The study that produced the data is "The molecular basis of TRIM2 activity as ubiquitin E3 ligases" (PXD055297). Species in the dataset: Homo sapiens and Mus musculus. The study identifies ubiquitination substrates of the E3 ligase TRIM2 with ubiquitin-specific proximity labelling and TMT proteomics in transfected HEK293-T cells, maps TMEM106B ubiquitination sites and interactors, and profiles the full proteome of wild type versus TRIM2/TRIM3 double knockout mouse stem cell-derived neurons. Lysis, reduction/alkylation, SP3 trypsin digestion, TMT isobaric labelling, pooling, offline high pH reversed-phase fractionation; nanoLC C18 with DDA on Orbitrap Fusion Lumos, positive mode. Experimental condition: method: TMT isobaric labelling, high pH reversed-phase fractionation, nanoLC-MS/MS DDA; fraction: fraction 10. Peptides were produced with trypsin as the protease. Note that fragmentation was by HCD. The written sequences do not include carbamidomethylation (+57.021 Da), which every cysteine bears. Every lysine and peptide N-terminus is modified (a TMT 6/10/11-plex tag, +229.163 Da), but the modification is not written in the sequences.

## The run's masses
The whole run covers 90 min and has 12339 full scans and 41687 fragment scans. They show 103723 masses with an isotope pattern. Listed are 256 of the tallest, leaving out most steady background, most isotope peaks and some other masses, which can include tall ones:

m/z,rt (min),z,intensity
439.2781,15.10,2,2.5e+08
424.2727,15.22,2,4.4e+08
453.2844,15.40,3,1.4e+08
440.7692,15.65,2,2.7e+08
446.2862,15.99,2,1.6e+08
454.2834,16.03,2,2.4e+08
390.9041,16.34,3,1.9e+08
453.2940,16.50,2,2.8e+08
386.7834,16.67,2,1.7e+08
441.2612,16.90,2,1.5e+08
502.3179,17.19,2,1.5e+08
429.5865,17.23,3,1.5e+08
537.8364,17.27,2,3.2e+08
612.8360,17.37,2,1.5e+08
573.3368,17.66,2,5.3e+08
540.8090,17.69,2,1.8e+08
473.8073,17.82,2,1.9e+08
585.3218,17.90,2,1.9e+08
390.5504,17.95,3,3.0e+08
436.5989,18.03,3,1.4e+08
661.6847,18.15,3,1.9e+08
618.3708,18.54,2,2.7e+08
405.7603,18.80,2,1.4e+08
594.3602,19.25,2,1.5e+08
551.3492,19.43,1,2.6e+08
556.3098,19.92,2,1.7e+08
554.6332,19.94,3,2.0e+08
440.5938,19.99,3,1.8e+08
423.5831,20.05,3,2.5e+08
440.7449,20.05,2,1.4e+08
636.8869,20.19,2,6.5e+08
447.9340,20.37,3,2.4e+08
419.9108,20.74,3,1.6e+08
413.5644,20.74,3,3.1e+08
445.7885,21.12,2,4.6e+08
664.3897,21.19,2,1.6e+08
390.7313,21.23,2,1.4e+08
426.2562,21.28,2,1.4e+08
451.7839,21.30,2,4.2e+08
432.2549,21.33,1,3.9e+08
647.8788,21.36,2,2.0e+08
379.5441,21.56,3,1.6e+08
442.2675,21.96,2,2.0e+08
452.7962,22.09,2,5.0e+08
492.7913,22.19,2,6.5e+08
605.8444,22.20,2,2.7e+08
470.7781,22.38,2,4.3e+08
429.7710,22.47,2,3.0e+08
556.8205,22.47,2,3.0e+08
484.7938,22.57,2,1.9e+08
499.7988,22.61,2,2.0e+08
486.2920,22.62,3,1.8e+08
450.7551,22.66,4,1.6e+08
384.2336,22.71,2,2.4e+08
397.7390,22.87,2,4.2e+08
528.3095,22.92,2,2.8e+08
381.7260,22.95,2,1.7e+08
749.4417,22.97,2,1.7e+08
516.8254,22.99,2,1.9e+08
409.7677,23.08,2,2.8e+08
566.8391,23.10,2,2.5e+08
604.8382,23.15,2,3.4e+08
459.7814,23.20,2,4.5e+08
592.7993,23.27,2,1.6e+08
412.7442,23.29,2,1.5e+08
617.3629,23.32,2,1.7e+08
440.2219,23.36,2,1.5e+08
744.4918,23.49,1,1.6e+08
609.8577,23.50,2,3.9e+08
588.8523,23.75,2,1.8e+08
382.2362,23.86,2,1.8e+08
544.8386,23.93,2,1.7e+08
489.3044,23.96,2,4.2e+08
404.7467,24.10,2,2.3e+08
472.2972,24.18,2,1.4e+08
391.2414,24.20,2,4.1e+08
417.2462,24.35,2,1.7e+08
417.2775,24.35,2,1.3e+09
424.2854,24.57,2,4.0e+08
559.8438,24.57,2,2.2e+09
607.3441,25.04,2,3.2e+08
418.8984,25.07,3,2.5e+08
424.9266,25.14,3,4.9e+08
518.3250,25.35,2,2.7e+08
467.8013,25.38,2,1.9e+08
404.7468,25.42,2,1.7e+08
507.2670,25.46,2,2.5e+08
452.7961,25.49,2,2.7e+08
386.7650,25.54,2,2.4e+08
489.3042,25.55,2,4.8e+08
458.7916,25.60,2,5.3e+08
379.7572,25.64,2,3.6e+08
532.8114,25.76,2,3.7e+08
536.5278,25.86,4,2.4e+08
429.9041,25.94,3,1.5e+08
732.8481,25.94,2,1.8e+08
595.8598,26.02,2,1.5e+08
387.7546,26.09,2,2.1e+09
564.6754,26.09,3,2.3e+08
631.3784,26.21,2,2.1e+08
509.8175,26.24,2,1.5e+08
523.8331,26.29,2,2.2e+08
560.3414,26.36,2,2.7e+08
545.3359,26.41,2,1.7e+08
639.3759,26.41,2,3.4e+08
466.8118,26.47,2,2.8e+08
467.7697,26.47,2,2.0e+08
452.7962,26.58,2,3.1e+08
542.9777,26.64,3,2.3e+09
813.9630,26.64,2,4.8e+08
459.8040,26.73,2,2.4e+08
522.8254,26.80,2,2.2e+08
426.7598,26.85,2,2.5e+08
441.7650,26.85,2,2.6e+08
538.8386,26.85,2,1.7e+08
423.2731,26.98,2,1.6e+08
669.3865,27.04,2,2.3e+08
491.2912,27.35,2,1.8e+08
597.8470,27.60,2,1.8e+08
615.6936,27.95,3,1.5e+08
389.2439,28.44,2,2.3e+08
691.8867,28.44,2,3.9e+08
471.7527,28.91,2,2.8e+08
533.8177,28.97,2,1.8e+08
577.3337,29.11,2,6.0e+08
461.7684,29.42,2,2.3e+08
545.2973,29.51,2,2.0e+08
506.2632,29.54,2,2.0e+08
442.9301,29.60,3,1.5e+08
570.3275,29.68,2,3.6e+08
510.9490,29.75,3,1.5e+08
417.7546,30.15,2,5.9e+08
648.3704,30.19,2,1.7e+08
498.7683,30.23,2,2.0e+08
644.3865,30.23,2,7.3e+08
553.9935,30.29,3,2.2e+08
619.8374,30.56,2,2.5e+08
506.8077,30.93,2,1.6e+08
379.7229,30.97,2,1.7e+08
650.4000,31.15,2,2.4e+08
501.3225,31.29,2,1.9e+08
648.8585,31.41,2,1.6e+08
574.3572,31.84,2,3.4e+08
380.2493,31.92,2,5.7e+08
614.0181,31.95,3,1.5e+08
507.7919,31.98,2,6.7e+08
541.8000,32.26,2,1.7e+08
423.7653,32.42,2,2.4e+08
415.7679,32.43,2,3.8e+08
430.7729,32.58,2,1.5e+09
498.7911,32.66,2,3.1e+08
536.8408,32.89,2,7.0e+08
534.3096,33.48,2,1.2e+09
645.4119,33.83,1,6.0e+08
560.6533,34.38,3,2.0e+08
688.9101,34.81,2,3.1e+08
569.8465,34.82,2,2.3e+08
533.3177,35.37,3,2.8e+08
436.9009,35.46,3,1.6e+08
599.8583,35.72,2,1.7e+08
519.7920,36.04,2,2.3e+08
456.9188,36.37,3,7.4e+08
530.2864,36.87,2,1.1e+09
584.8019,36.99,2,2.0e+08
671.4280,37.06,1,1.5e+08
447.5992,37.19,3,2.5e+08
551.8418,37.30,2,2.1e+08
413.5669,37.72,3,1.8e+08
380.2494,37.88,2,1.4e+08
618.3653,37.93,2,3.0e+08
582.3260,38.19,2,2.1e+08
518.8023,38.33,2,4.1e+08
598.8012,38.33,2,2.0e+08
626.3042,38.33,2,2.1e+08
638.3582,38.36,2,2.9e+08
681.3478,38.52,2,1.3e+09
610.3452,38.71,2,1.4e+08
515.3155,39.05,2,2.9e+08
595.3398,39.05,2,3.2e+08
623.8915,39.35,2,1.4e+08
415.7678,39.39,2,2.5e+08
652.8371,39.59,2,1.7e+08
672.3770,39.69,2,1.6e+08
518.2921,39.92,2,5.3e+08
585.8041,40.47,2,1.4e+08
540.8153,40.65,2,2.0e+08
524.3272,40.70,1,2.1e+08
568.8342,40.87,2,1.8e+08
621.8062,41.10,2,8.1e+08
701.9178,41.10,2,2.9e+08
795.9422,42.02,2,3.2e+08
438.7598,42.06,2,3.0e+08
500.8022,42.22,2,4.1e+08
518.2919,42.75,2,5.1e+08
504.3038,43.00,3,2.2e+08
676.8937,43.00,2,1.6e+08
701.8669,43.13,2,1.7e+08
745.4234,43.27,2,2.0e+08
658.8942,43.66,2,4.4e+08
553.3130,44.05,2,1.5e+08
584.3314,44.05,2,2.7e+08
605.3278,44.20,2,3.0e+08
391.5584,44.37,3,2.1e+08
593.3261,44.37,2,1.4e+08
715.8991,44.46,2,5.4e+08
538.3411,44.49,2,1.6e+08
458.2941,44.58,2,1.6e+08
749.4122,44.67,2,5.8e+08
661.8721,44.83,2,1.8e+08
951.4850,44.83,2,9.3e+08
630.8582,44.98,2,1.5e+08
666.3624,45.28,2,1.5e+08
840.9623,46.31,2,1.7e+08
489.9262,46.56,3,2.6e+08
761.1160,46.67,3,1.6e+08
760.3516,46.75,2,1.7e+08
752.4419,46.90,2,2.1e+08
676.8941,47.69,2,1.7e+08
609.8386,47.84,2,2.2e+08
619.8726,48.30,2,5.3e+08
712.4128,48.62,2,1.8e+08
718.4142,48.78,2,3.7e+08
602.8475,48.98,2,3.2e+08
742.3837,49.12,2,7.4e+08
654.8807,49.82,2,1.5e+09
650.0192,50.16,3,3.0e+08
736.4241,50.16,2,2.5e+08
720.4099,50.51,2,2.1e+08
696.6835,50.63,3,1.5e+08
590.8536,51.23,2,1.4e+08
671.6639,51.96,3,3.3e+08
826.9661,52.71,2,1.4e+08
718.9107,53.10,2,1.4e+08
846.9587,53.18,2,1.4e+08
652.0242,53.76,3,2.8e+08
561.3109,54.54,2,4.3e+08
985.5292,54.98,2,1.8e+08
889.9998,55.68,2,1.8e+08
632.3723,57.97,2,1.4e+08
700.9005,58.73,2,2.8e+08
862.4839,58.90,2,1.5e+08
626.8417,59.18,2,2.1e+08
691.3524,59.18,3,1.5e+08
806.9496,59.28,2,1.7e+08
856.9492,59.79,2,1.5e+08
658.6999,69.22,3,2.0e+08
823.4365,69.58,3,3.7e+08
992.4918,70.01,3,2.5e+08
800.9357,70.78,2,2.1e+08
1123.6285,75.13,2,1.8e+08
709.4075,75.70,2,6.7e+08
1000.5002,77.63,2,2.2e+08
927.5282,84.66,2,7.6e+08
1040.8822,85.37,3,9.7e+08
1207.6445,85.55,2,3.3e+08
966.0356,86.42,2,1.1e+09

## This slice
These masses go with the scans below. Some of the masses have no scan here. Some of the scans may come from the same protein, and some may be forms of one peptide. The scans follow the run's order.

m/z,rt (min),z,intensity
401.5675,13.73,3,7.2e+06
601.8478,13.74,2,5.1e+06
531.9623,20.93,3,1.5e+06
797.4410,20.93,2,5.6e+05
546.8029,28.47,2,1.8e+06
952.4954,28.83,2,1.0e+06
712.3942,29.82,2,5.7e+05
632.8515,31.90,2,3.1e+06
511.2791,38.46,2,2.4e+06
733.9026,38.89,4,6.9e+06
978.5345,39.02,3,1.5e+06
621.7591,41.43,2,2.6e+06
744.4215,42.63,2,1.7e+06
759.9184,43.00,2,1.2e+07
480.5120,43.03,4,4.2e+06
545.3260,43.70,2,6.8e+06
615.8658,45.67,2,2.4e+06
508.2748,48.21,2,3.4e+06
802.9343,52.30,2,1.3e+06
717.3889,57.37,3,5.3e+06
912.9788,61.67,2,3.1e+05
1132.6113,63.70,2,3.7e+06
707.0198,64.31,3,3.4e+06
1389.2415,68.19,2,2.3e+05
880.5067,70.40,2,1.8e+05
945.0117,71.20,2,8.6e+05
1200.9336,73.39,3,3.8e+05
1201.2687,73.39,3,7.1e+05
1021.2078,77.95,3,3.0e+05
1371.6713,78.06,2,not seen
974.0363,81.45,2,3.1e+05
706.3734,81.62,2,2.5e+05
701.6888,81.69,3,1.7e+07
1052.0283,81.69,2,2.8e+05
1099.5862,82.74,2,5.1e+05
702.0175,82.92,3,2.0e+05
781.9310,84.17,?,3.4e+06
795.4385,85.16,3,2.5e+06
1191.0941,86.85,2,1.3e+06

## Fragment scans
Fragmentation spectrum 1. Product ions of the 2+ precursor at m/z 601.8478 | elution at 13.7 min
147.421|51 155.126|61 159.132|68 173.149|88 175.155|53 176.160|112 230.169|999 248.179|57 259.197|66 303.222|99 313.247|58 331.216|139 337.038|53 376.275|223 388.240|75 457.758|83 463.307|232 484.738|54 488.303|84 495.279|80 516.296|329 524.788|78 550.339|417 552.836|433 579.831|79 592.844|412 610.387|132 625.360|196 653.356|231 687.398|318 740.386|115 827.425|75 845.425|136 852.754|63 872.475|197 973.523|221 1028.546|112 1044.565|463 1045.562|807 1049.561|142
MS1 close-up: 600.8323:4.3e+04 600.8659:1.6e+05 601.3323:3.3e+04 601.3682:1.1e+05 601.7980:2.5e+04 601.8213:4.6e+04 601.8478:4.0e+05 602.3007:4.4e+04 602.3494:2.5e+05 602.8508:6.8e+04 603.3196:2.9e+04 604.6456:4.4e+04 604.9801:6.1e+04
Possible sequences: {"TGQHSSK": "99%"}
Peak labels:
ion	m/z
y1	376.28
y2	463.31
y3	550.34
y4	687.40
y6	872.48
b1	331.22
b2	388.24
b3	516.30
b4	653.36
b5	740.39
b6	827.43
a1	303.22
a3	488.30
a4	625.36
p-H2O++	592.84
intact tag	230.17

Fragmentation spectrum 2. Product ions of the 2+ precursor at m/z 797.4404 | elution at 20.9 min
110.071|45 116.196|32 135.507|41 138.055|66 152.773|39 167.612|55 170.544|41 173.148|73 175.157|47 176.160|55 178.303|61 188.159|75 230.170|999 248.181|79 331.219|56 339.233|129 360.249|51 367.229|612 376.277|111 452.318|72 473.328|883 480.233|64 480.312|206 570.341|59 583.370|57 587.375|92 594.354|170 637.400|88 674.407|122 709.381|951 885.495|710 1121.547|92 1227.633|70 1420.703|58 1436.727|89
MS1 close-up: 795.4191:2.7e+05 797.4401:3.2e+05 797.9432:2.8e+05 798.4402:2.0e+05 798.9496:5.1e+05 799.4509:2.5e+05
Possible sequences: {"HLNDPNSNPK": "99%"}
Peak labels:
ion	m/z
y1	376.28
y2	473.33
y3	587.38
y4	674.41
y6	885.50
y9	1227.63
b1	367.23
b2	480.31
b3	594.35
b4	709.38
b8	1121.55
y3-NH3	570.34
a1	339.23
a2	452.32
Imm-H	110.07
intact tag	230.17

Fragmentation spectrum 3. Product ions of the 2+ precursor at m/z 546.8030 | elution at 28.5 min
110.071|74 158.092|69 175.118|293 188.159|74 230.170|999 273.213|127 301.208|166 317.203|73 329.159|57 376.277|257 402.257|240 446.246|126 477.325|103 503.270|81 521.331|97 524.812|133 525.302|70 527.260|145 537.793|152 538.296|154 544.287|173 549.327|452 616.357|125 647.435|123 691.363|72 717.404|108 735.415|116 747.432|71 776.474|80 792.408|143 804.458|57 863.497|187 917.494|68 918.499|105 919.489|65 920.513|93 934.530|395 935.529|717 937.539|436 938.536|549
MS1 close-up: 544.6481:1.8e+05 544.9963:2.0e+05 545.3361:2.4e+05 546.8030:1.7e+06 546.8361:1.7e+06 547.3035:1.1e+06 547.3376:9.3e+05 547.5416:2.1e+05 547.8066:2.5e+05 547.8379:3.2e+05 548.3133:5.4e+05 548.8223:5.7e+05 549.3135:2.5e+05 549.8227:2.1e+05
Possible sequences: {"ATFPTGNR": "99%"}
Peak labels:
ion	m/z
y1	175.12
y5	544.29
y6	691.36
y7	792.41
b1	301.21
b2	402.26
b3	549.33
b5	747.43
b6	804.46
b7	918.50
y1-NH3	158.09
y3-NH3	329.16
y5-NH3	527.26
a1	273.21
a3	521.33
p-H2O++	537.79
p-NH3++	538.30
intact tag	230.17

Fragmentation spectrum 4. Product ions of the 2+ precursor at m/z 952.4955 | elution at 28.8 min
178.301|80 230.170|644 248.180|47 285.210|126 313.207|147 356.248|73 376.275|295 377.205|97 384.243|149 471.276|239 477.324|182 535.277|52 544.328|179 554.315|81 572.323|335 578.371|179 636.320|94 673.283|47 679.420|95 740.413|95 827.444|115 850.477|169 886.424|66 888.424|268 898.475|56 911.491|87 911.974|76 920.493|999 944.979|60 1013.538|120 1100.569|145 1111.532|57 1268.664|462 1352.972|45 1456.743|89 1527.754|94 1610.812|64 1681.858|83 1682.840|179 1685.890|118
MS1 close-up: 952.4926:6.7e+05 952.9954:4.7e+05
Possible sequences: {"M(+15.99)ASTPASYGNTTTK": "99%"}
Peak labels:
ion	m/z
y1	376.28
y2	477.32
y3	578.37
y4	679.42
y6	850.48
y7	1013.54
y8	1100.57
y10	1268.66
y12	1456.74
b1	377.21
b3	535.28
b4	636.32
b9	1111.53
b2-CH4SO	384.24
b3-CH4SO	471.28
b4-CH4SO	572.32
b6-CH4SO	740.41
b7-CH4SO	827.44
p-CH4SO++	920.49
intact tag	230.17

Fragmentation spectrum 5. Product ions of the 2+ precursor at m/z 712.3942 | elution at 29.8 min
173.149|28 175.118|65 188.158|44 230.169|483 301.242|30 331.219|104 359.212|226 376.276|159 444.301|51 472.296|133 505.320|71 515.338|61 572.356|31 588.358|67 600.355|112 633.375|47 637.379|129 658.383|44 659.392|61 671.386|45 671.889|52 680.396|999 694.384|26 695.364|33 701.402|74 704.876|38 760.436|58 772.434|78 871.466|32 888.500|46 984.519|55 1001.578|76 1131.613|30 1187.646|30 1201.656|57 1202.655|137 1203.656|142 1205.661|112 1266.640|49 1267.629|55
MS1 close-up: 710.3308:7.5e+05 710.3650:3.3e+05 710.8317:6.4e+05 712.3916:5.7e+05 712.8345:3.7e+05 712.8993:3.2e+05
Possible sequences: {"ELQTAM(+15.99)EK": "90%"}
Peak labels:
ion	m/z
y1	376.28
y2	505.32
b1	359.21
b2	472.30
b3	600.36
b4	701.40
b5	772.43
y3-CH4SO	588.36
y4-CH4SO	659.39
y5-CH4SO	760.44
y6-CH4SO	888.50
y7-CH4SO	1001.58
b7-CH4SO	984.52
a1	331.22
a2	444.30
a3	572.36
p-CH4SO++	680.40
intact tag	230.17

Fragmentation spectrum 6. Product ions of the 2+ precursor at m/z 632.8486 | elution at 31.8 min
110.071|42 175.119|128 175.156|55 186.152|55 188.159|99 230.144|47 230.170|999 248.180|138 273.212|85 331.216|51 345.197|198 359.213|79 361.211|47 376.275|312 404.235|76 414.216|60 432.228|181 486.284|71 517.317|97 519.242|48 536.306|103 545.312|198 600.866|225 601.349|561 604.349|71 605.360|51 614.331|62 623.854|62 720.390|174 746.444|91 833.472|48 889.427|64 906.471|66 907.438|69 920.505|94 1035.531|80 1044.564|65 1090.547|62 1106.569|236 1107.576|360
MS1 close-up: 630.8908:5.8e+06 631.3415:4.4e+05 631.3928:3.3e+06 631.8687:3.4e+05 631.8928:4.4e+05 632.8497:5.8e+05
Possible sequences: {"DSLSPCK": "98%"}
Peak labels:
ion	m/z
y1	376.28
y2	536.31
y4	720.39
y5	833.47
y6	920.51
b1	345.20
b2	432.23
b3	545.31
b6	889.43
b2-H2O	414.22
b4-H2O	614.33
a2	404.24
a3	517.32
intact tag	230.17

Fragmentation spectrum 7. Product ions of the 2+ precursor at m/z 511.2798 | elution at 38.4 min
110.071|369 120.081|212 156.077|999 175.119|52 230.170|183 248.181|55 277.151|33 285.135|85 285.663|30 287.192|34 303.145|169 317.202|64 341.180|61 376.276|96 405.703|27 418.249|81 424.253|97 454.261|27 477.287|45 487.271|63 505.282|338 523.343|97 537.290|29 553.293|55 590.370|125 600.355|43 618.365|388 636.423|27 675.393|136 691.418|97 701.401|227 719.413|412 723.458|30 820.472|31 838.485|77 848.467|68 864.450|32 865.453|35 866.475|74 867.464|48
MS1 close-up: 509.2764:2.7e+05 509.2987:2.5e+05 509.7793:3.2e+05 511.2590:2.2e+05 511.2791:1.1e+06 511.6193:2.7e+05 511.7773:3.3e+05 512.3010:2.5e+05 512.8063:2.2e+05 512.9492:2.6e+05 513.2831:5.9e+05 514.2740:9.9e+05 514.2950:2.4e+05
Possible sequences: {"STSLTFH": "99%"}
Peak labels:
ion	m/z
y1	156.08
y2	303.15
b1	317.20
b2	418.25
b3	505.28
b4	618.37
b5	719.41
b6	866.48
y2-H2O	285.14
b3-H2O	487.27
b4-H2O	600.36
b5-H2O	701.40
b6-H2O	848.47
a3	477.29
a4	590.37
a5	691.42
a6	838.49
Imm-H	110.07
Imm-F	120.08
intact tag	230.17

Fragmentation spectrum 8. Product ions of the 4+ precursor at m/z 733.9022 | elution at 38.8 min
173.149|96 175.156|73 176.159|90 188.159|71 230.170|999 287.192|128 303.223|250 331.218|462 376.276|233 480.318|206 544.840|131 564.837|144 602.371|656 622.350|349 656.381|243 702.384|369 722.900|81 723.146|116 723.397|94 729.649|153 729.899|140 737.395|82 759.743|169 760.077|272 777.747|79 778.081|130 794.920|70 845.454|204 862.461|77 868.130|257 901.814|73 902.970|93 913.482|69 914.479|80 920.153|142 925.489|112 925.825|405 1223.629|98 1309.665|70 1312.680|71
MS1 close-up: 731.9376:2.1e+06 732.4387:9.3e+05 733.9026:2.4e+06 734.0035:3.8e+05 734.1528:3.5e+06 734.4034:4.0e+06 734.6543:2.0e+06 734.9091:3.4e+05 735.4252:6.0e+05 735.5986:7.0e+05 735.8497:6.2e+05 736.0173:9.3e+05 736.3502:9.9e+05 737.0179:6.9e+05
Possible sequences: {"TPLDKDDTENQEEKPEK": "99%"}
Peak labels:
ion	m/z
y1	376.28
y3	602.37
y4++	480.32
y5++	544.84
y10++	845.45
y11++	902.97
y13+++	759.74
y16+++	868.13
b1	331.22
b4	656.38
b6++	564.84
b7++	622.35
b9++	737.40
b14+++	777.75
a1	303.22
p-NH3++++	729.65
internal-PLDKDD	913.48
intact tag	230.17
p-NH3++++ isotope	729.90
y13+++ isotope	760.08
b14+++ isotope	778.08

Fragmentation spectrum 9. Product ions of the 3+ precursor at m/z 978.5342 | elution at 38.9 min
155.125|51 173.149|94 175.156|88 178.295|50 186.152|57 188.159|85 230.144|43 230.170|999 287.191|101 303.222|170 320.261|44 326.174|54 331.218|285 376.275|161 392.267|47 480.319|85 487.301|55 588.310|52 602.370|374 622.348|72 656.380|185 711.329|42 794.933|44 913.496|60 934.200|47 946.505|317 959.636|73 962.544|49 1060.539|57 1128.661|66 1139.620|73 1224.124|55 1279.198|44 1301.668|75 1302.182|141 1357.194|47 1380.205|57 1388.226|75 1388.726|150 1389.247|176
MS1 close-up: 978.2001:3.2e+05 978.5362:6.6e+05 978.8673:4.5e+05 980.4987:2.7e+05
Possible sequences: {"TPLDKDDTENQEEKPEK at M+1": "90%"}
Peak labels:
ion	m/z
y1	376.28
y3	602.37
y4	959.64
y4++	480.32
y9++	794.93
b1	331.22
b4	656.38
b6	1128.66
b7++	622.35
y2-H2O	487.30
a1	303.22
intact tag	230.17

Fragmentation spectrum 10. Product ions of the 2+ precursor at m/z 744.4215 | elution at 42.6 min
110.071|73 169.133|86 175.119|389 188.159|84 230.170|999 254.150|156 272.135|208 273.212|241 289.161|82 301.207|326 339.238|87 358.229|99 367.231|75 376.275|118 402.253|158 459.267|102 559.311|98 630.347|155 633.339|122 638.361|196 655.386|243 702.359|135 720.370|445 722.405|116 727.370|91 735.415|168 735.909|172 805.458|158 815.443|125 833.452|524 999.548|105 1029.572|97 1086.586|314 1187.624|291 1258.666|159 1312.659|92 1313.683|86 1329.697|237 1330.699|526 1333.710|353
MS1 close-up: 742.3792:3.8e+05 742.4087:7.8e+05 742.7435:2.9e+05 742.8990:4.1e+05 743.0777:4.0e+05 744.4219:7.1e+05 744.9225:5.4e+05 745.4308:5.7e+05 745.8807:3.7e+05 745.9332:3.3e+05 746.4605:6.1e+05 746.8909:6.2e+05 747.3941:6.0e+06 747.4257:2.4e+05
Possible sequences: {"ATSGSSLPVGINR": "99%"}
Peak labels:
ion	m/z
y1	175.12
y2	289.16
y4	459.27
y6	655.39
y10	999.55
y12	1187.62
b1	301.21
b2	402.25
b5	633.34
b6	720.37
b7	833.45
b9	1029.57
b10	1086.59
y2-NH3	272.14
y6-NH3	638.36
b6-H2O	702.36
b7-H2O	815.44
a1	273.21
a7	805.46
p-H2O++	735.42
p-NH3++	735.91
internal-PVG	254.15
internal-LPVG	367.23
intact tag	230.17

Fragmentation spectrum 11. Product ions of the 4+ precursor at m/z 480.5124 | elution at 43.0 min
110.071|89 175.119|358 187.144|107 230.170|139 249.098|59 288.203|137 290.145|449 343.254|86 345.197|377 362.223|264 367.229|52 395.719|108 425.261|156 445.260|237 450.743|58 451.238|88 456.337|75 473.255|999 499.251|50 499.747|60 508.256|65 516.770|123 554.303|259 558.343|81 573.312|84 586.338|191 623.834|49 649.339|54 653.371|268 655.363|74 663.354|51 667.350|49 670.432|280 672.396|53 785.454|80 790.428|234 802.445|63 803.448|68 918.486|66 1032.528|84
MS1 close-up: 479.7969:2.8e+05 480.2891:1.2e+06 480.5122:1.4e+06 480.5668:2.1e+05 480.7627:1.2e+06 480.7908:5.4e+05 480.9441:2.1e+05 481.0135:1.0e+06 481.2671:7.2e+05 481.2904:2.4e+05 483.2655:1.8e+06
Possible sequences: {"DQLSTLNQHVEHLR": "99%"}
Peak labels:
ion	m/z
y1	175.12
y2	288.20
y3	425.26
y4	554.30
y5	653.37
y6	790.43
y6++	395.72
y7	918.49
y8	1032.53
y8++	516.77
y9++	573.31
y10++	623.83
y11++	667.35
b1	345.20
b2	473.26
b3	586.34
y7-H2O++	450.74
y7-NH3++	451.24
y8-NH3++	508.26
b4-H2O	655.36
a2	445.26
a3	558.34
Imm-H	110.07
intact tag	230.17

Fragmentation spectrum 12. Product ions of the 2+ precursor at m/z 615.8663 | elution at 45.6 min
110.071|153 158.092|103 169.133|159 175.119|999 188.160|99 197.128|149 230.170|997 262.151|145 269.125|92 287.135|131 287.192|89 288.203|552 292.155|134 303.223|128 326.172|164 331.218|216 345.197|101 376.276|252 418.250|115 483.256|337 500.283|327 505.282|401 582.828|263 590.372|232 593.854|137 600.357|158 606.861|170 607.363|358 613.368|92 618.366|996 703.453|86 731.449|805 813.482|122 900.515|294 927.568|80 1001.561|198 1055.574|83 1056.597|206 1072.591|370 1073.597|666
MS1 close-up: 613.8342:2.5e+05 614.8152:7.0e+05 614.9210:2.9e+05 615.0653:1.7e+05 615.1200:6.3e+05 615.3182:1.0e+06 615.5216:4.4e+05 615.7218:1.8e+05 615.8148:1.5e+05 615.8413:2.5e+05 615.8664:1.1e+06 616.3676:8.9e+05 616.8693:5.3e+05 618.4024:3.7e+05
Possible sequences: {"TSSIIPVER": "99%"}
Peak labels:
ion	m/z
y1	175.12
y4	500.28
y5	613.37
y7	813.48
y8	900.52
b1	331.22
b2	418.25
b3	505.28
b4	618.37
b5	731.45
b7	927.57
y1-NH3	158.09
y2-NH3	287.14
y4-NH3	483.26
b4-H2O	600.36
a1	303.22
a4	590.37
a5	703.45
p-H2O++	606.86
internal-PV-CO	169.13
internal-PV	197.13
internal-PVE	326.17
intact tag	230.17

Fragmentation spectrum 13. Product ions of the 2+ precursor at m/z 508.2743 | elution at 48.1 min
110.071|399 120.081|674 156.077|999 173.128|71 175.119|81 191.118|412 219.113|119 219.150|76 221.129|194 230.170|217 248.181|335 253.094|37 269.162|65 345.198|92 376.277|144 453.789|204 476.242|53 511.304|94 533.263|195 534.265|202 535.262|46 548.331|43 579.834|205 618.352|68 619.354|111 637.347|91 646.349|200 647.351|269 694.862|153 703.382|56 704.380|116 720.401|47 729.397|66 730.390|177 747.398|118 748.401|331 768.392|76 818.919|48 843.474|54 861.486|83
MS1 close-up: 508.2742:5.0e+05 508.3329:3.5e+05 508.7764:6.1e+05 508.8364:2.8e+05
Possible sequences: {"DMGITLH": "99%"}
Peak labels:
ion	m/z
y1	156.08
y2	269.16
b1	345.20
b2	476.24
b3	533.26
b4	646.35
b5	747.40
b5-H2O	729.40
a4	618.35
Imm-H	110.07
intact tag	230.17

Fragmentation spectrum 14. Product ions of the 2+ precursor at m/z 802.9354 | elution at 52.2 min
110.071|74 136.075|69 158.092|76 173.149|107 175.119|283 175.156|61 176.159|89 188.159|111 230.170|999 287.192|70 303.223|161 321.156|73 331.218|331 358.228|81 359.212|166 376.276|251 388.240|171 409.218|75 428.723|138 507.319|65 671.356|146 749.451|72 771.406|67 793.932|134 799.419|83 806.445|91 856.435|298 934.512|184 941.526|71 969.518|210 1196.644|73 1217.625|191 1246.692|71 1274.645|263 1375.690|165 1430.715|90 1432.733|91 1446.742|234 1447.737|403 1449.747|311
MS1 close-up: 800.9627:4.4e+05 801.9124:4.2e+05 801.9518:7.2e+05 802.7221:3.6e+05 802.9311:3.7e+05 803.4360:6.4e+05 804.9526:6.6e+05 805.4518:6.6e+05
Possible sequences: {"TGPGEQGLLNAYR": "99%"}
Peak labels:
ion	m/z
y1	175.12
y3	409.22
y7	806.45
y8	934.51
y11	1217.63
y12	1274.65
b1	331.22
b2	388.24
b5	671.36
b6	799.42
b7	856.44
b8	969.52
b10	1196.64
y1-NH3	158.09
y2-NH3	321.16
a1	303.22
a8	941.53
p-H2O++	793.93
Imm-Y	136.08
intact tag	230.17

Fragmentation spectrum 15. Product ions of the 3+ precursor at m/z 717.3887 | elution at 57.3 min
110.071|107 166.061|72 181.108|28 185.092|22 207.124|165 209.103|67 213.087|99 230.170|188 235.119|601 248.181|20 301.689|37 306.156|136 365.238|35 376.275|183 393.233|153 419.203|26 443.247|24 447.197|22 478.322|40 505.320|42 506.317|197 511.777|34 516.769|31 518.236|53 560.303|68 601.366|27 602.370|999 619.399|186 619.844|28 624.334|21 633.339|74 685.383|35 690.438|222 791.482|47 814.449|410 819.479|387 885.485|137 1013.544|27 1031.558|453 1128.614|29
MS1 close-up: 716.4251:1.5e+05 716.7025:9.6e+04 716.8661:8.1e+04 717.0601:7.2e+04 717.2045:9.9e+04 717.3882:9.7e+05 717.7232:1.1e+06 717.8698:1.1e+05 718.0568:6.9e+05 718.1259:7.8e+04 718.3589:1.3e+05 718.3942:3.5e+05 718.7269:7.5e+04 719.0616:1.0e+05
Possible sequences: {"YILAEPDPHAPDPEK": "99%"}
Peak labels:
ion	m/z
y1	376.28
y2	505.32
y3	602.37
y3++	301.69
y5	814.45
y6	885.49
y6++	443.25
y7++	511.78
y8++	560.30
b1	393.23
b2	506.32
b3	619.40
b4	690.44
b5	819.48
b7	1031.56
b8	1128.61
b9++	633.34
b7-H2O	1013.54
b9-H2O++	624.33
a1	365.24
a2	478.32
a5	791.48
internal-HA-CO	181.11
internal-PD-CO	185.09
internal-PH-CO	207.12
internal-HA	209.10
internal-PD	213.09
internal-PH	235.12
internal-PHA	306.16
internal-PDPH	447.20
internal-PDPHA	518.24
Imm-H	110.07
intact tag	230.17

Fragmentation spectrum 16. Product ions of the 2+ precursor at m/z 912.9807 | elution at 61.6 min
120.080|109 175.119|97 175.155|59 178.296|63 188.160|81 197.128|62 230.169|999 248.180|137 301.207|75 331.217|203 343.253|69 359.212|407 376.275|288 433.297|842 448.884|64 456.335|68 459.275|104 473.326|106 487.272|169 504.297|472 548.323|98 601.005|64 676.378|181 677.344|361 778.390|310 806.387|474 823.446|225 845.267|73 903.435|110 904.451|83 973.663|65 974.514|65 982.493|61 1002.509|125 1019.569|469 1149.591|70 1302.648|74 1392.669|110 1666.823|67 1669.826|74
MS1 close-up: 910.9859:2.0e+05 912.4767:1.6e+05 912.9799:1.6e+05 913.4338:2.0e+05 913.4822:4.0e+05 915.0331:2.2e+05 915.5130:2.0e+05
Possible sequences: {"EQW(+3.99)EPVFQDGK": "90%"}
Peak labels:
ion	m/z
y1	376.28
y2	433.30
y3	548.32
y4	676.38
y5	823.45
y7	1019.57
b1	359.21
b2	487.27
b3	677.34
b4	806.39
b5	903.44
b6	1002.51
b9	1392.67
a1	331.22
a2	459.28
a4	778.39
a6	974.51
internal-PV	197.13
Imm-F	120.08
intact tag	230.17

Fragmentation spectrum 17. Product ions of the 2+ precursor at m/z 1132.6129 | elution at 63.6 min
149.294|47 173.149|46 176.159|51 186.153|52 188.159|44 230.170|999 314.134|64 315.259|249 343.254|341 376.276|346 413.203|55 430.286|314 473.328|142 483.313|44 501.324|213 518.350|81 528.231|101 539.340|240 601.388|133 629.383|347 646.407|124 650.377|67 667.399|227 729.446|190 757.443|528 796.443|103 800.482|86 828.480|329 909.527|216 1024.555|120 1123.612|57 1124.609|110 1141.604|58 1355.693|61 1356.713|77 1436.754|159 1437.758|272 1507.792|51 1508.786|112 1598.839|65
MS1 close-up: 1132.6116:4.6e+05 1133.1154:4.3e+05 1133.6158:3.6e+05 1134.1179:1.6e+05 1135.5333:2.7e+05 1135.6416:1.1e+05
Possible sequences: {"ISAQQAPSEVDLEQYK": "99%"}
Peak labels:
ion	m/z
y1	376.28
y2	539.34
y3	667.40
y4	796.44
y5	909.53
y6	1024.56
y7	1123.61
y10	1436.75
y11	1507.79
b1	343.25
b2	430.29
b3	501.32
b4	629.38
b5	757.44
b6	828.48
b9	1141.60
b11	1355.69
y3-NH3	650.38
b3-H2O	483.31
a1	315.26
a3	473.33
a4	601.39
a5	729.45
a6	800.48
internal-PSE	314.13
internal-PSEV	413.20
internal-PSEVD	528.23
intact tag	230.17
y10 isotope	1437.76

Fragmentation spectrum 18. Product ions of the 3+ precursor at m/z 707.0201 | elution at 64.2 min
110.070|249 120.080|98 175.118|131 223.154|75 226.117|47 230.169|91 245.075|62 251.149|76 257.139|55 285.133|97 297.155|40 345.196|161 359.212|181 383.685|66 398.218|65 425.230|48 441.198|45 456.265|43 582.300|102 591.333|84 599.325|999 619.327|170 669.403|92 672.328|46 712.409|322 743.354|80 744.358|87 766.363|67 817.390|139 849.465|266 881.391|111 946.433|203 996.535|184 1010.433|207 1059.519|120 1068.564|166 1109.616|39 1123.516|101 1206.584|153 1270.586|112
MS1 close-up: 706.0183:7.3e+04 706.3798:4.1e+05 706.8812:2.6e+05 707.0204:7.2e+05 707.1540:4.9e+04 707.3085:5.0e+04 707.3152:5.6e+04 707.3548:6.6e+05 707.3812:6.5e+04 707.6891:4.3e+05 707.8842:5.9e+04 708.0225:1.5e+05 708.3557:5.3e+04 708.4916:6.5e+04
Possible sequences: {"EPYM(+15.99)DEIFHLPQAQR": "99%"}
Peak labels:
ion	m/z
y1	175.12
y5	599.33
y6	712.41
y7	849.47
y8	996.54
y9	1109.62
b1	359.21
b2	456.27
b3	619.33
b4	766.36
b5	881.39
b6	1010.43
b7	1123.52
b8	1270.59
y5-NH3	582.30
b5-CH4SO	817.39
b6-CH4SO	946.43
b7-CH4SO	1059.52
b8-CH4SO	1206.58
a3	591.33
internal-HL-CO	223.15
internal-PQ	226.12
internal-DE	245.08
internal-HL	251.15
internal-FH-CO	257.14
internal-FH	285.13
internal-PQA	297.16
internal-IFH	398.22
Imm-H	110.07
Imm-F	120.08
intact tag	230.17

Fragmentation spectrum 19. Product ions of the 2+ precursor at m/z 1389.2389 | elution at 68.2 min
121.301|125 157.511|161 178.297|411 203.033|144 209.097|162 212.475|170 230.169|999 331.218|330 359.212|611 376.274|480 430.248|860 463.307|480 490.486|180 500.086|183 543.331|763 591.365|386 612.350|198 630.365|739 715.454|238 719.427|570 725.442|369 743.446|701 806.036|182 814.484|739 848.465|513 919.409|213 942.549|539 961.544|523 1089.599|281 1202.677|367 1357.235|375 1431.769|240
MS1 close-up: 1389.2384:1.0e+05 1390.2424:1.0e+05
Possible sequences: {"EALSLAQM(+15.99)QEQTLQLEQQSK": "99%"}
Peak labels:
ion	m/z
y1	376.27
y2	463.31
y3	591.37
y4	719.43
y5	848.47
y6	961.54
y8	1202.68
b1	359.21
b2	430.25
b3	543.33
b4	630.37
b5	743.45
b6	814.48
b7	942.55
b4-H2O	612.35
b5-H2O	725.44
a1	331.22
a5	715.45
p-CH4SO++	1357.24
intact tag	230.17

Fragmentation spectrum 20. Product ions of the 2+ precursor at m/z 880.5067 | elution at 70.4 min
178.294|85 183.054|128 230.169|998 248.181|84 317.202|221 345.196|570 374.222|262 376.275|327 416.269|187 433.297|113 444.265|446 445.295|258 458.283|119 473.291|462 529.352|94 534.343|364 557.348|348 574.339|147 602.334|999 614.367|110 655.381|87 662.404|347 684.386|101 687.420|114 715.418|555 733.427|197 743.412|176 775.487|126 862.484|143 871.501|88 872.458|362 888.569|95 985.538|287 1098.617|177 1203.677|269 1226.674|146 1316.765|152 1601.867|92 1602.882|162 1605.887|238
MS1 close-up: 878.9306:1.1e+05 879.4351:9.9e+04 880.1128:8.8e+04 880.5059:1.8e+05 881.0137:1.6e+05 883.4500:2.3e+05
Possible sequences: {"DVIGEELIQGTK": "90%"}
Peak labels:
ion	m/z
y1	376.28
y3	534.34
y4	662.40
y5	775.49
y6	888.57
y9	1203.68
y10	1316.77
b1	345.20
b2	444.27
b3	557.35
b4	614.37
b5	743.41
b6	872.46
b7	985.54
b8	1098.62
b9	1226.67
a1	317.20
a2	416.27
a3	529.35
a5	715.42
p-H2O++	871.50
intact tag	230.17

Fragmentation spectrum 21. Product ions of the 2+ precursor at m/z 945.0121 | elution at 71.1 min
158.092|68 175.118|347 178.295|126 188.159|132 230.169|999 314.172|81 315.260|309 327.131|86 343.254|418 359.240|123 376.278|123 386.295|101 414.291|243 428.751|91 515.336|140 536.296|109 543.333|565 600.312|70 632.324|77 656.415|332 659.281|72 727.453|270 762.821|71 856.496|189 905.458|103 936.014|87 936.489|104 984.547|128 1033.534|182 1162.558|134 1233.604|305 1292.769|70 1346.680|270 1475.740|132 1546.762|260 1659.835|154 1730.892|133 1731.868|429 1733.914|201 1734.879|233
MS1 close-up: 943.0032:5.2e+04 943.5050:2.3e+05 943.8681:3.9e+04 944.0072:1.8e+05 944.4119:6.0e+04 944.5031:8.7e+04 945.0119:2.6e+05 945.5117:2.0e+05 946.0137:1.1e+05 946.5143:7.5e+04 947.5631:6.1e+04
Possible sequences: {"LAELAEQSSTAAELAR": "99%"}
Peak labels:
ion	m/z
y1	175.12
y3	359.24
y9	905.46
y10	1033.53
y11	1162.56
y12	1233.60
y13	1346.68
y14	1475.74
y15	1546.76
b1	343.25
b2	414.29
b3	543.33
b4	656.42
b5	727.45
b6	856.50
b7	984.55
y1-NH3	158.09
a1	315.26
a2	386.30
a3	515.34
p-H2O++	936.01
p-NH3++	936.49
internal-AEL	314.17
intact tag	230.17

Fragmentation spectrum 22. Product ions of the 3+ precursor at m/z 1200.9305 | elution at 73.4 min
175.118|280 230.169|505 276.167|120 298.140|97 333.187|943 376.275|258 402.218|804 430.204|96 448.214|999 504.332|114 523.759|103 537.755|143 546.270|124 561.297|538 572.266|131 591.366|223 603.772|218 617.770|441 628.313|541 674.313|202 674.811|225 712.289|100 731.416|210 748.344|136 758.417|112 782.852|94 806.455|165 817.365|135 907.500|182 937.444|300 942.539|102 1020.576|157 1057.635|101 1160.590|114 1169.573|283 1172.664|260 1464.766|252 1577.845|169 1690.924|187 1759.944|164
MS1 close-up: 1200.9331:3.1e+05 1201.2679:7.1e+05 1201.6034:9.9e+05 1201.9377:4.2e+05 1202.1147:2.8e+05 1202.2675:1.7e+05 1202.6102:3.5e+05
Possible sequences: {"GDPEPPDHCLFSSVPEASTQSLLTSQSQK": "90%"}
Peak labels:
ion	m/z
y1	376.28
y2	504.33
y3	591.37
y5	806.46
y6	907.50
b2	402.22
b4	628.31
b7	937.44
b8++	537.76
b9++	617.77
b10++	674.31
internal-PEA	298.14
intact tag	230.17
b10++ isotope	674.81

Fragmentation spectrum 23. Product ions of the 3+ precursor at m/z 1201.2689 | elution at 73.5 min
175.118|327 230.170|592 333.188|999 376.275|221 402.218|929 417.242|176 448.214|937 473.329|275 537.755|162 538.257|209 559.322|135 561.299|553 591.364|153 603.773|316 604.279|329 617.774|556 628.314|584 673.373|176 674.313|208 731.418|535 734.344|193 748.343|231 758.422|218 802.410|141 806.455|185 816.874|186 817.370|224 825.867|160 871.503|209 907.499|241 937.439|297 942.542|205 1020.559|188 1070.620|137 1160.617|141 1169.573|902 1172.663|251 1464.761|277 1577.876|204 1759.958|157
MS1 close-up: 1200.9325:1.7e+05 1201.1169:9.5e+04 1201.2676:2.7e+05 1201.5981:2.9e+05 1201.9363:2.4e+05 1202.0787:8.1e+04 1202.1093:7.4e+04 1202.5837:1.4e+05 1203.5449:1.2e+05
Possible sequences: {"GDPEPPDHCLFSSVPEASTQSLLTSQSQK at M+1": "90%"}
Peak labels:
ion	m/z
y1	376.28
y3	591.36
y5	806.46
y6	907.50
b2	402.22
b4	628.31
b7	937.44
b8++	537.76
b9++	617.77
b10++	674.31
b13-H2O++	825.87
intact tag	230.17
b8++ isotope	538.26

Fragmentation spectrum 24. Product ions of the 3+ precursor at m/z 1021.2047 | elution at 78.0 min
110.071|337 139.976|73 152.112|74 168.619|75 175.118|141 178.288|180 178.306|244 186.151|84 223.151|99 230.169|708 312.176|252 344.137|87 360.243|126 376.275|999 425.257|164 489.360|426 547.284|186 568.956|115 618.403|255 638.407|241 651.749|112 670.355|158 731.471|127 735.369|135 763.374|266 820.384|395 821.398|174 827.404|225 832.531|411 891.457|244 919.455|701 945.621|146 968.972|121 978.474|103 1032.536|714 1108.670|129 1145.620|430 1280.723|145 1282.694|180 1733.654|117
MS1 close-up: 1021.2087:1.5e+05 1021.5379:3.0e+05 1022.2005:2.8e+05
Possible sequences: {"TSESEGVILHGEGQQGDYITLELK": "50%", "TSESEGVLLHGEGQQGDYITLELK": "50%"}
The sequence fits with Ile and with Leu.
Peak labels under the best match:
ion	m/z
y1	376.28
y2	489.36
y3	618.40
y5	832.53
y6	945.62
y7	1108.67
y9	1280.72
b3	547.28
b5	763.37
b6	820.38
b7	919.46
b8	1032.54
b9	1145.62
b10	1282.69
b11++	670.36
b14++	827.40
b15++	891.46
b17-NH3++	968.97
a5	735.37
Imm-H	110.07
intact tag	230.17

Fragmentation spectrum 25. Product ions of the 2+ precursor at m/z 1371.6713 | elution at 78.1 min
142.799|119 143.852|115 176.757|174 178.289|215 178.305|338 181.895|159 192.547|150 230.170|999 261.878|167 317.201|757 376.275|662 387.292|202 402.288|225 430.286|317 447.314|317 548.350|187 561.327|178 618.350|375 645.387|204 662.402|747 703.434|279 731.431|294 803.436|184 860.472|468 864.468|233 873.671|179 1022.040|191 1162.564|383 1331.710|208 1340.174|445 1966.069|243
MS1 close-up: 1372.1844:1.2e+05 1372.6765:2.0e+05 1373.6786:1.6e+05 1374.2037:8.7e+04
Possible sequences: {"SIMGLEGEDEGAISM(+15.99)LSDNTAK": "90%"}
Peak labels:
ion	m/z
y1	376.28
y2	447.31
y4	662.40
y6	864.47
b1	317.20
b2	430.29
b3	561.33
b4	618.35
b5	731.43
b6	860.47
a2	402.29
a5	703.43
intact tag	230.17

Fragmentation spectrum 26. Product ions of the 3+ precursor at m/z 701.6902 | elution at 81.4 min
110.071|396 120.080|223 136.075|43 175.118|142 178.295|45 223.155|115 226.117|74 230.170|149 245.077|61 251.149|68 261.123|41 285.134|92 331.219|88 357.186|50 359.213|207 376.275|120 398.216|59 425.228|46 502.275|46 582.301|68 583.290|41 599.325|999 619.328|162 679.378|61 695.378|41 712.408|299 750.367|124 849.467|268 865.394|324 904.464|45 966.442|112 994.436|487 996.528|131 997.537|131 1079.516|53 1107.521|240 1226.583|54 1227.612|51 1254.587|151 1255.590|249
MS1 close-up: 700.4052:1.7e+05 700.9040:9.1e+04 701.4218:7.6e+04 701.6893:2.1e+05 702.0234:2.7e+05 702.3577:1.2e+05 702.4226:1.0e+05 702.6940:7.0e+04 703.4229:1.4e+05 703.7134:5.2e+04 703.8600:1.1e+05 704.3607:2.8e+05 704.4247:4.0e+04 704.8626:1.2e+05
Against scan 18, the neutral mass is about 15.99 Da lighter. The peaks in common include that scan's b1, b3, y1, y5, y6, y7 and y8. Shifted by that mass: scan 18's b4 to 750.37, b5 to 865.39, b6 to 994.44, b7 to 1107.52, b8 to 1254.59.
Possible sequences: {"EPYMDEIFHLPQAQR": "99%"}
Peak labels:
ion	m/z
y1	175.12
y4	502.28
y5	599.33
y6	712.41
y7	849.47
y8	996.53
b1	359.21
b3	619.33
b4	750.37
b5	865.39
b6	994.44
b7	1107.52
b8	1254.59
y3-NH3	357.19
y5-NH3	582.30
y6-NH3	695.38
a1	331.22
a6	966.44
internal-HL-CO	223.16
internal-PQ	226.12
internal-DE	245.08
internal-HL	251.15
internal-PY	261.12
internal-FH	285.13
internal-IFH	398.22
Imm-H	110.07
Imm-F	120.08
Imm-Y	136.08
intact tag	230.17
y8 isotope	997.54

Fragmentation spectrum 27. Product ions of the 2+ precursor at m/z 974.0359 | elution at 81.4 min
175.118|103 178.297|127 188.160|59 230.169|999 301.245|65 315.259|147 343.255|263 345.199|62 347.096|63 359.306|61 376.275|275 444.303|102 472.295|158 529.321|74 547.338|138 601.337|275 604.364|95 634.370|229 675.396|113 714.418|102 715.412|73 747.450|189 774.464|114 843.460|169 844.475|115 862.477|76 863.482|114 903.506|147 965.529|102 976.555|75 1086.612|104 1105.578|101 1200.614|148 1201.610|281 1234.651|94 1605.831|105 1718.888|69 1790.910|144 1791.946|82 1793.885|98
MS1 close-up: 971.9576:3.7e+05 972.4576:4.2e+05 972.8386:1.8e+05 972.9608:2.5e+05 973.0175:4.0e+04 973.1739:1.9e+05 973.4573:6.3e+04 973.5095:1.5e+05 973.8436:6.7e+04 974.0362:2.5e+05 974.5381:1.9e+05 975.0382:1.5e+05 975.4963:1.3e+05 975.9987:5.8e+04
Possible sequences: {"LEELEEIDLSGNK": "50%", "LEELEEIDISGNK": "50%"}
The sequence fits with Ile and with Leu.
Peak labels under the best match:
ion	m/z
y1	376.28
y3	547.34
y4	634.37
y5	747.45
y6	862.48
b1	343.26
b2	472.30
b3	601.34
b4	714.42
b5	843.46
b8	1200.61
y6-H2O	844.48
y8-H2O	1086.61
a1	315.26
a2	444.30
p-NH3++	965.53
intact tag	230.17

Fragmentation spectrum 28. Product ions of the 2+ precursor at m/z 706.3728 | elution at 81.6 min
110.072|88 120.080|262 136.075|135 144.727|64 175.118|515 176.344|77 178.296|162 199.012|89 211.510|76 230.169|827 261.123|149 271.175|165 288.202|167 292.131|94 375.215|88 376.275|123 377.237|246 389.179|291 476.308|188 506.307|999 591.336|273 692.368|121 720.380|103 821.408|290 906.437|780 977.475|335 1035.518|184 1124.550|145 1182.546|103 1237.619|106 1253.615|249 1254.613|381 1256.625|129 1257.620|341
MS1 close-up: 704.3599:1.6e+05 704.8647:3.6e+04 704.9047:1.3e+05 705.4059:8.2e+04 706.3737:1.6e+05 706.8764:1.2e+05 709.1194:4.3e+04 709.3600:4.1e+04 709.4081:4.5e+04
Possible sequences: {"FVDEADAFLR": "99%"}
Peak labels:
ion	m/z
y1	175.12
y2	288.20
y4	506.31
y6	692.37
y7	821.41
y9	1035.52
b1	377.24
b2	476.31
b3	591.34
b4	720.38
b6	906.44
b7	977.48
b8	1124.55
b9	1237.62
y2-NH3	271.18
Imm-F	120.08
intact tag	230.17

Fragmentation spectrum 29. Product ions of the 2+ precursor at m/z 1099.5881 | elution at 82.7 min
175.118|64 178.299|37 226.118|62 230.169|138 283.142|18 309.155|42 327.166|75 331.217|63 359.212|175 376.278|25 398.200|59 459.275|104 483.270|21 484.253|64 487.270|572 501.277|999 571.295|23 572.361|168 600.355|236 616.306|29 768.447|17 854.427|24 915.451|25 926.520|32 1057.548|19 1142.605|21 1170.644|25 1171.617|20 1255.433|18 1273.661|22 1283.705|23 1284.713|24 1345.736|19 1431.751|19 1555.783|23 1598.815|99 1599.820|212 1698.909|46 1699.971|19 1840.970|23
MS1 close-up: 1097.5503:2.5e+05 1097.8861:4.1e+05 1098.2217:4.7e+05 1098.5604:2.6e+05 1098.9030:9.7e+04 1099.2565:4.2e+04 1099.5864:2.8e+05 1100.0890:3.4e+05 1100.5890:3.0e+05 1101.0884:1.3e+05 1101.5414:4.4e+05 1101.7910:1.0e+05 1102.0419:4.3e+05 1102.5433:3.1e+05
Possible sequences: {"EQIPAGTMLLAVEDPQTR": "99%"}
Peak labels:
ion	m/z
y1	175.12
y4	501.28
y5	616.31
y8	915.45
y15	1598.82
b1	359.21
b2	487.27
b3	600.36
b5	768.45
b7	926.52
b8	1057.55
b9	1170.64
b10	1283.71
y4-H2O	483.27
y4-NH3	484.25
a1	331.22
a2	459.28
a3	572.36
internal-PQ	226.12
internal-PQT-H2O	309.16
internal-PQT	327.17
intact tag	230.17
b10 isotope	1284.71

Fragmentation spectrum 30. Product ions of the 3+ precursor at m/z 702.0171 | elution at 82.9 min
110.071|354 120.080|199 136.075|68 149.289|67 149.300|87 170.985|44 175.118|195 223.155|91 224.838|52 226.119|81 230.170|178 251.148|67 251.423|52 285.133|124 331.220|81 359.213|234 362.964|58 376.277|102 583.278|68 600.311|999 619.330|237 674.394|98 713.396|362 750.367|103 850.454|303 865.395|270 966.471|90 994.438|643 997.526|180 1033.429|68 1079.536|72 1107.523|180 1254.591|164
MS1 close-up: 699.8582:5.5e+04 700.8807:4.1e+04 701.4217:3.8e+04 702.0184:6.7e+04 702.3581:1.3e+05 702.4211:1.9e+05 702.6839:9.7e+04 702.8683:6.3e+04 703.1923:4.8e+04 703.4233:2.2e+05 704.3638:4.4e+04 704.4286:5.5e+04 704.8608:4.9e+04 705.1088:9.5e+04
Relative to scan 26, the neutral mass is about 0.98 Da heavier. The peaks in common include that scan's b1, b3, b4, b5, b6, b7, b8 and y1. Moved by the same mass: scan 26's y5 to 600.31, y6 to 713.40, y7 to 850.45, y8 to 997.53.
Possible sequences: {"EPYMDEIFHLPQAQ(+0.98)R": "60%", "EPYMDEIFHLPQ(+0.98)AQR": "35%"}
Same sequence; the site is what is uncertain.
Peak labels under the best match:
ion	m/z
y1	175.12
y5	600.31
y6	713.40
y7	850.45
y8	997.53
b1	359.21
b3	619.33
b4	750.37
b5	865.40
b6	994.44
b7	1107.52
b8	1254.59
y5-NH3	583.28
a1	331.22
internal-HL-CO	223.16
internal-PQ	226.12
internal-HL	251.15
internal-FH	285.13
Imm-H	110.07
Imm-F	120.08
Imm-Y	136.08
intact tag	230.17

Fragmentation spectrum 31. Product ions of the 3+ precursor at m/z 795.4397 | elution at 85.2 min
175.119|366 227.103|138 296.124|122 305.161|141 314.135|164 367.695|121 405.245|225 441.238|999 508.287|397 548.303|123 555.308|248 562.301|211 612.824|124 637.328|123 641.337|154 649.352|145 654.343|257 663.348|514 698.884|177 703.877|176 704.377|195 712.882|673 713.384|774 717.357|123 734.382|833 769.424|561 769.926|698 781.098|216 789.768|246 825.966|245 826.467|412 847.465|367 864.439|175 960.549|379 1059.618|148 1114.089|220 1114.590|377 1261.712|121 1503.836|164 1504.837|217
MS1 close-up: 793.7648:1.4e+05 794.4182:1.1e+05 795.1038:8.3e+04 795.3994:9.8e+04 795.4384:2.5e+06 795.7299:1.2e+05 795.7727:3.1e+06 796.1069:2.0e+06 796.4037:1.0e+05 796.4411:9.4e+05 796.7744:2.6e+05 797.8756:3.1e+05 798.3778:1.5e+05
Possible sequences: {"GERPPDLETTVILPESVFR": "99%"}
Peak labels:
ion	m/z
y1	175.12
y4	508.29
y5	637.33
y6	734.38
y6++	367.70
y7	847.47
y8	960.55
y9	1059.62
y11	1261.71
y13	1503.84
b6++	441.24
b8++	562.30
b9++	612.82
b10++	663.35
b11++	712.88
b12++	769.42
b13++	825.97
y2-NH3	305.16
y6-NH3	717.36
b3-NH3	555.31
b6-NH3	864.44
b10-H2O++	654.34
b11-H2O++	703.88
p-NH3+++	789.77
internal-PE	227.10
internal-PES-H2O	296.12
internal-PES	314.14
b11-H2O++ isotope	704.38
b11++ isotope	713.38
b12++ isotope	769.93
b13++ isotope	826.47
y13 isotope	1504.84

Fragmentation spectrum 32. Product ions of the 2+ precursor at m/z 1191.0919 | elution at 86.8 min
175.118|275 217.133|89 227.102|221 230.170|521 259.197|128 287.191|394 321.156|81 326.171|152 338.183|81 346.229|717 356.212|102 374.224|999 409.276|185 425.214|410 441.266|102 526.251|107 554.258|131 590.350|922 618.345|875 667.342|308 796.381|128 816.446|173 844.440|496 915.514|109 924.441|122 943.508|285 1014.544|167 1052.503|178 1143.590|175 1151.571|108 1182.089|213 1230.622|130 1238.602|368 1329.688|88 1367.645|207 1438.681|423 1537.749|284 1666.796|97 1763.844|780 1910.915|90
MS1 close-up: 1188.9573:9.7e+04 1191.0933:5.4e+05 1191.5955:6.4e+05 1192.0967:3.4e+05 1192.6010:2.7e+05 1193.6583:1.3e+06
Possible sequences: {"GSPFPEVAESVQQELESYR": "99%"}
Peak labels:
ion	m/z
y1	175.12
y2	338.18
y3	425.21
y4	554.26
y5	667.34
y6	796.38
y7	924.44
y8	1052.50
y9	1151.57
y10	1238.60
y11	1367.65
y12	1438.68
y13	1537.75
y14	1666.80
y15	1763.84
y16	1910.92
b1	287.19
b2	374.22
b4	618.35
b6	844.44
b7	943.51
b8	1014.54
b9	1143.59
b10	1230.62
b11	1329.69
y2-NH3	321.16
b2-H2O	356.21
a1	259.20
a2	346.23
a4	590.35
a6	816.45
a7	915.51
p-H2O++	1182.09
internal-PE	227.10
internal-PEV	326.17
internal-PEVAE	526.25
intact tag	230.17

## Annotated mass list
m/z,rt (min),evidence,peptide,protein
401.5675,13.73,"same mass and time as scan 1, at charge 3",TGQHSSK,Atad3a
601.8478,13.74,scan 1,TGQHSSK,Atad3a
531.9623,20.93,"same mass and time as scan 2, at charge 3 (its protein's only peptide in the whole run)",HLNDPNSNPK,Sema6d (rests on one peptide)
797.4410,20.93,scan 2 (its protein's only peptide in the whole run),HLNDPNSNPK,Sema6d (rests on one peptide)
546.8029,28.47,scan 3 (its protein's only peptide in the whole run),ATFPTGNR,Nectin1 (rests on one peptide)
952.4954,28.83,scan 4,M(+15.99)ASTPASYGNTTTK,Scfd1
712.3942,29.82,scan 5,ELQTAM(+15.99)EK,Mpp2
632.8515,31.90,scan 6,DSLSPCK,Mpp2
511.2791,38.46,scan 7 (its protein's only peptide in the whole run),STSLTFH,Senp3 (rests on one peptide)
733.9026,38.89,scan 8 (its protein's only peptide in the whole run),TPLDKDDTENQEEKPEK,Chd3 (rests on one peptide)
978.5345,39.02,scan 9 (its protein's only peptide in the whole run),TPLDKDDTENQEEKPEK at M+1,Chd3 (rests on one peptide)
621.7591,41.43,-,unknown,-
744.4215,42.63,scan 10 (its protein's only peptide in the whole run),ATSGSSLPVGINR,Rapgef1 (rests on one peptide)
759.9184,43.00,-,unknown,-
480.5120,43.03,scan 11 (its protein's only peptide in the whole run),DQLSTLNQHVEHLR,Utf1 (rests on one peptide)
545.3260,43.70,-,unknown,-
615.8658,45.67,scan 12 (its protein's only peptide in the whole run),TSSIIPVER,Ptprz1 (rests on one peptide)
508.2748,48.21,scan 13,DMGITLH,Scfd1
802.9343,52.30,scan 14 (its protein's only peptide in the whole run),TGPGEQGLLNAYR,Frmd8 (rests on one peptide)
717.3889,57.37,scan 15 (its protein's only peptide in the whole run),YILAEPDPHAPDPEK,Ash2l (rests on one peptide)
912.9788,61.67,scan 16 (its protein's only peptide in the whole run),EQW(+3.99)EPVFQDGK,Frg1 (rests on one peptide)
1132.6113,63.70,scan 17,ISAQQAPSEVDLEQYK,Scfd1
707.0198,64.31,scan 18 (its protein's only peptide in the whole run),EPYM(+15.99)DEIFHLPQAQR,Alg10b (or a close relative) (rests on one peptide)
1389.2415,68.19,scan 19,EALSLAQM(+15.99)QEQTLQLEQQSK,Atad3a
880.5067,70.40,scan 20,DVIGEELIQGTK,Mdc1
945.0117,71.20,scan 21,LAELAEQSSTAAELAR,Mpp2
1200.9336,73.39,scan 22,GDPEPPDHCLFSSVPEASTQSLLTSQSQK,Mdc1
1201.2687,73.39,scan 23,GDPEPPDHCLFSSVPEASTQSLLTSQSQK at M+1,Mdc1
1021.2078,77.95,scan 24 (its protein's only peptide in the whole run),TSESEGVILHGEGQQGDYITLELK (I or L uncertain),Cntnap2 (rests on one peptide)
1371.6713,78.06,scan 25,SIMGLEGEDEGAISM(+15.99)LSDNTAK,Scfd1
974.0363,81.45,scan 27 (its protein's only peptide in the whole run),LEELEEIDLSGNK (I or L uncertain),Phlpp1 (rests on one peptide)
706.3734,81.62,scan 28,FVDEADAFLR,Atad3a (or a close relative)
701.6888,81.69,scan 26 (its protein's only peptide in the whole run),EPYMDEIFHLPQAQR,Alg10b (or a close relative) (rests on one peptide)
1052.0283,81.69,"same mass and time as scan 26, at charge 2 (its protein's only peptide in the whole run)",EPYMDEIFHLPQAQR,Alg10b (or a close relative) (rests on one peptide)
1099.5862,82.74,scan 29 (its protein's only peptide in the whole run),EQIPAGTMLLAVEDPQTR,Fcsk (rests on one peptide)
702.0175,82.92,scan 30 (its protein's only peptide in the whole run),EPYMDEIFHLPQAQ(+0.98)R (site uncertain),Alg10b (or a close relative) (rests on one peptide)
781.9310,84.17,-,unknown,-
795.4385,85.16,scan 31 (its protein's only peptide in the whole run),GERPPDLETTVILPESVFR,Celsr2 (rests on one peptide)
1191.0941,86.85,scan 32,GSPFPEVAESVQQELESYR,Scfd1

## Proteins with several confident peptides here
- Scans 1, 19 and 28: 3 peptides of ATPase family AAA domain-containing protein 3A (Atad3a, Q925I1). These scans cover residues 72-91, 408-417 and 439-445 of its 591 residues. 1 of the peptides could also come from a close relative.
- Scans 4, 13, 17, 25 and 32: 5 peptides of Sec1 family domain-containing protein 1 (Scfd1, Q8BRF7). These scans cover residues 64-70, 328-346, 357-378, 459-474 and 499-512 of its 639 residues.
- Scans 5, 6 and 21: 3 peptides of MAGUK p55 subfamily member 2 (Mpp2, Q9WV34). These scans cover residues 78-93, 241-247 and 531-538 of its 552 residues.
- Scans 20, 22 and 23: 2 peptides of Mediator of DNA damage checkpoint protein 1 (Mdc1, Q5PSV9). These scans cover residues 802-813 and 951-979 of its 1707 residues.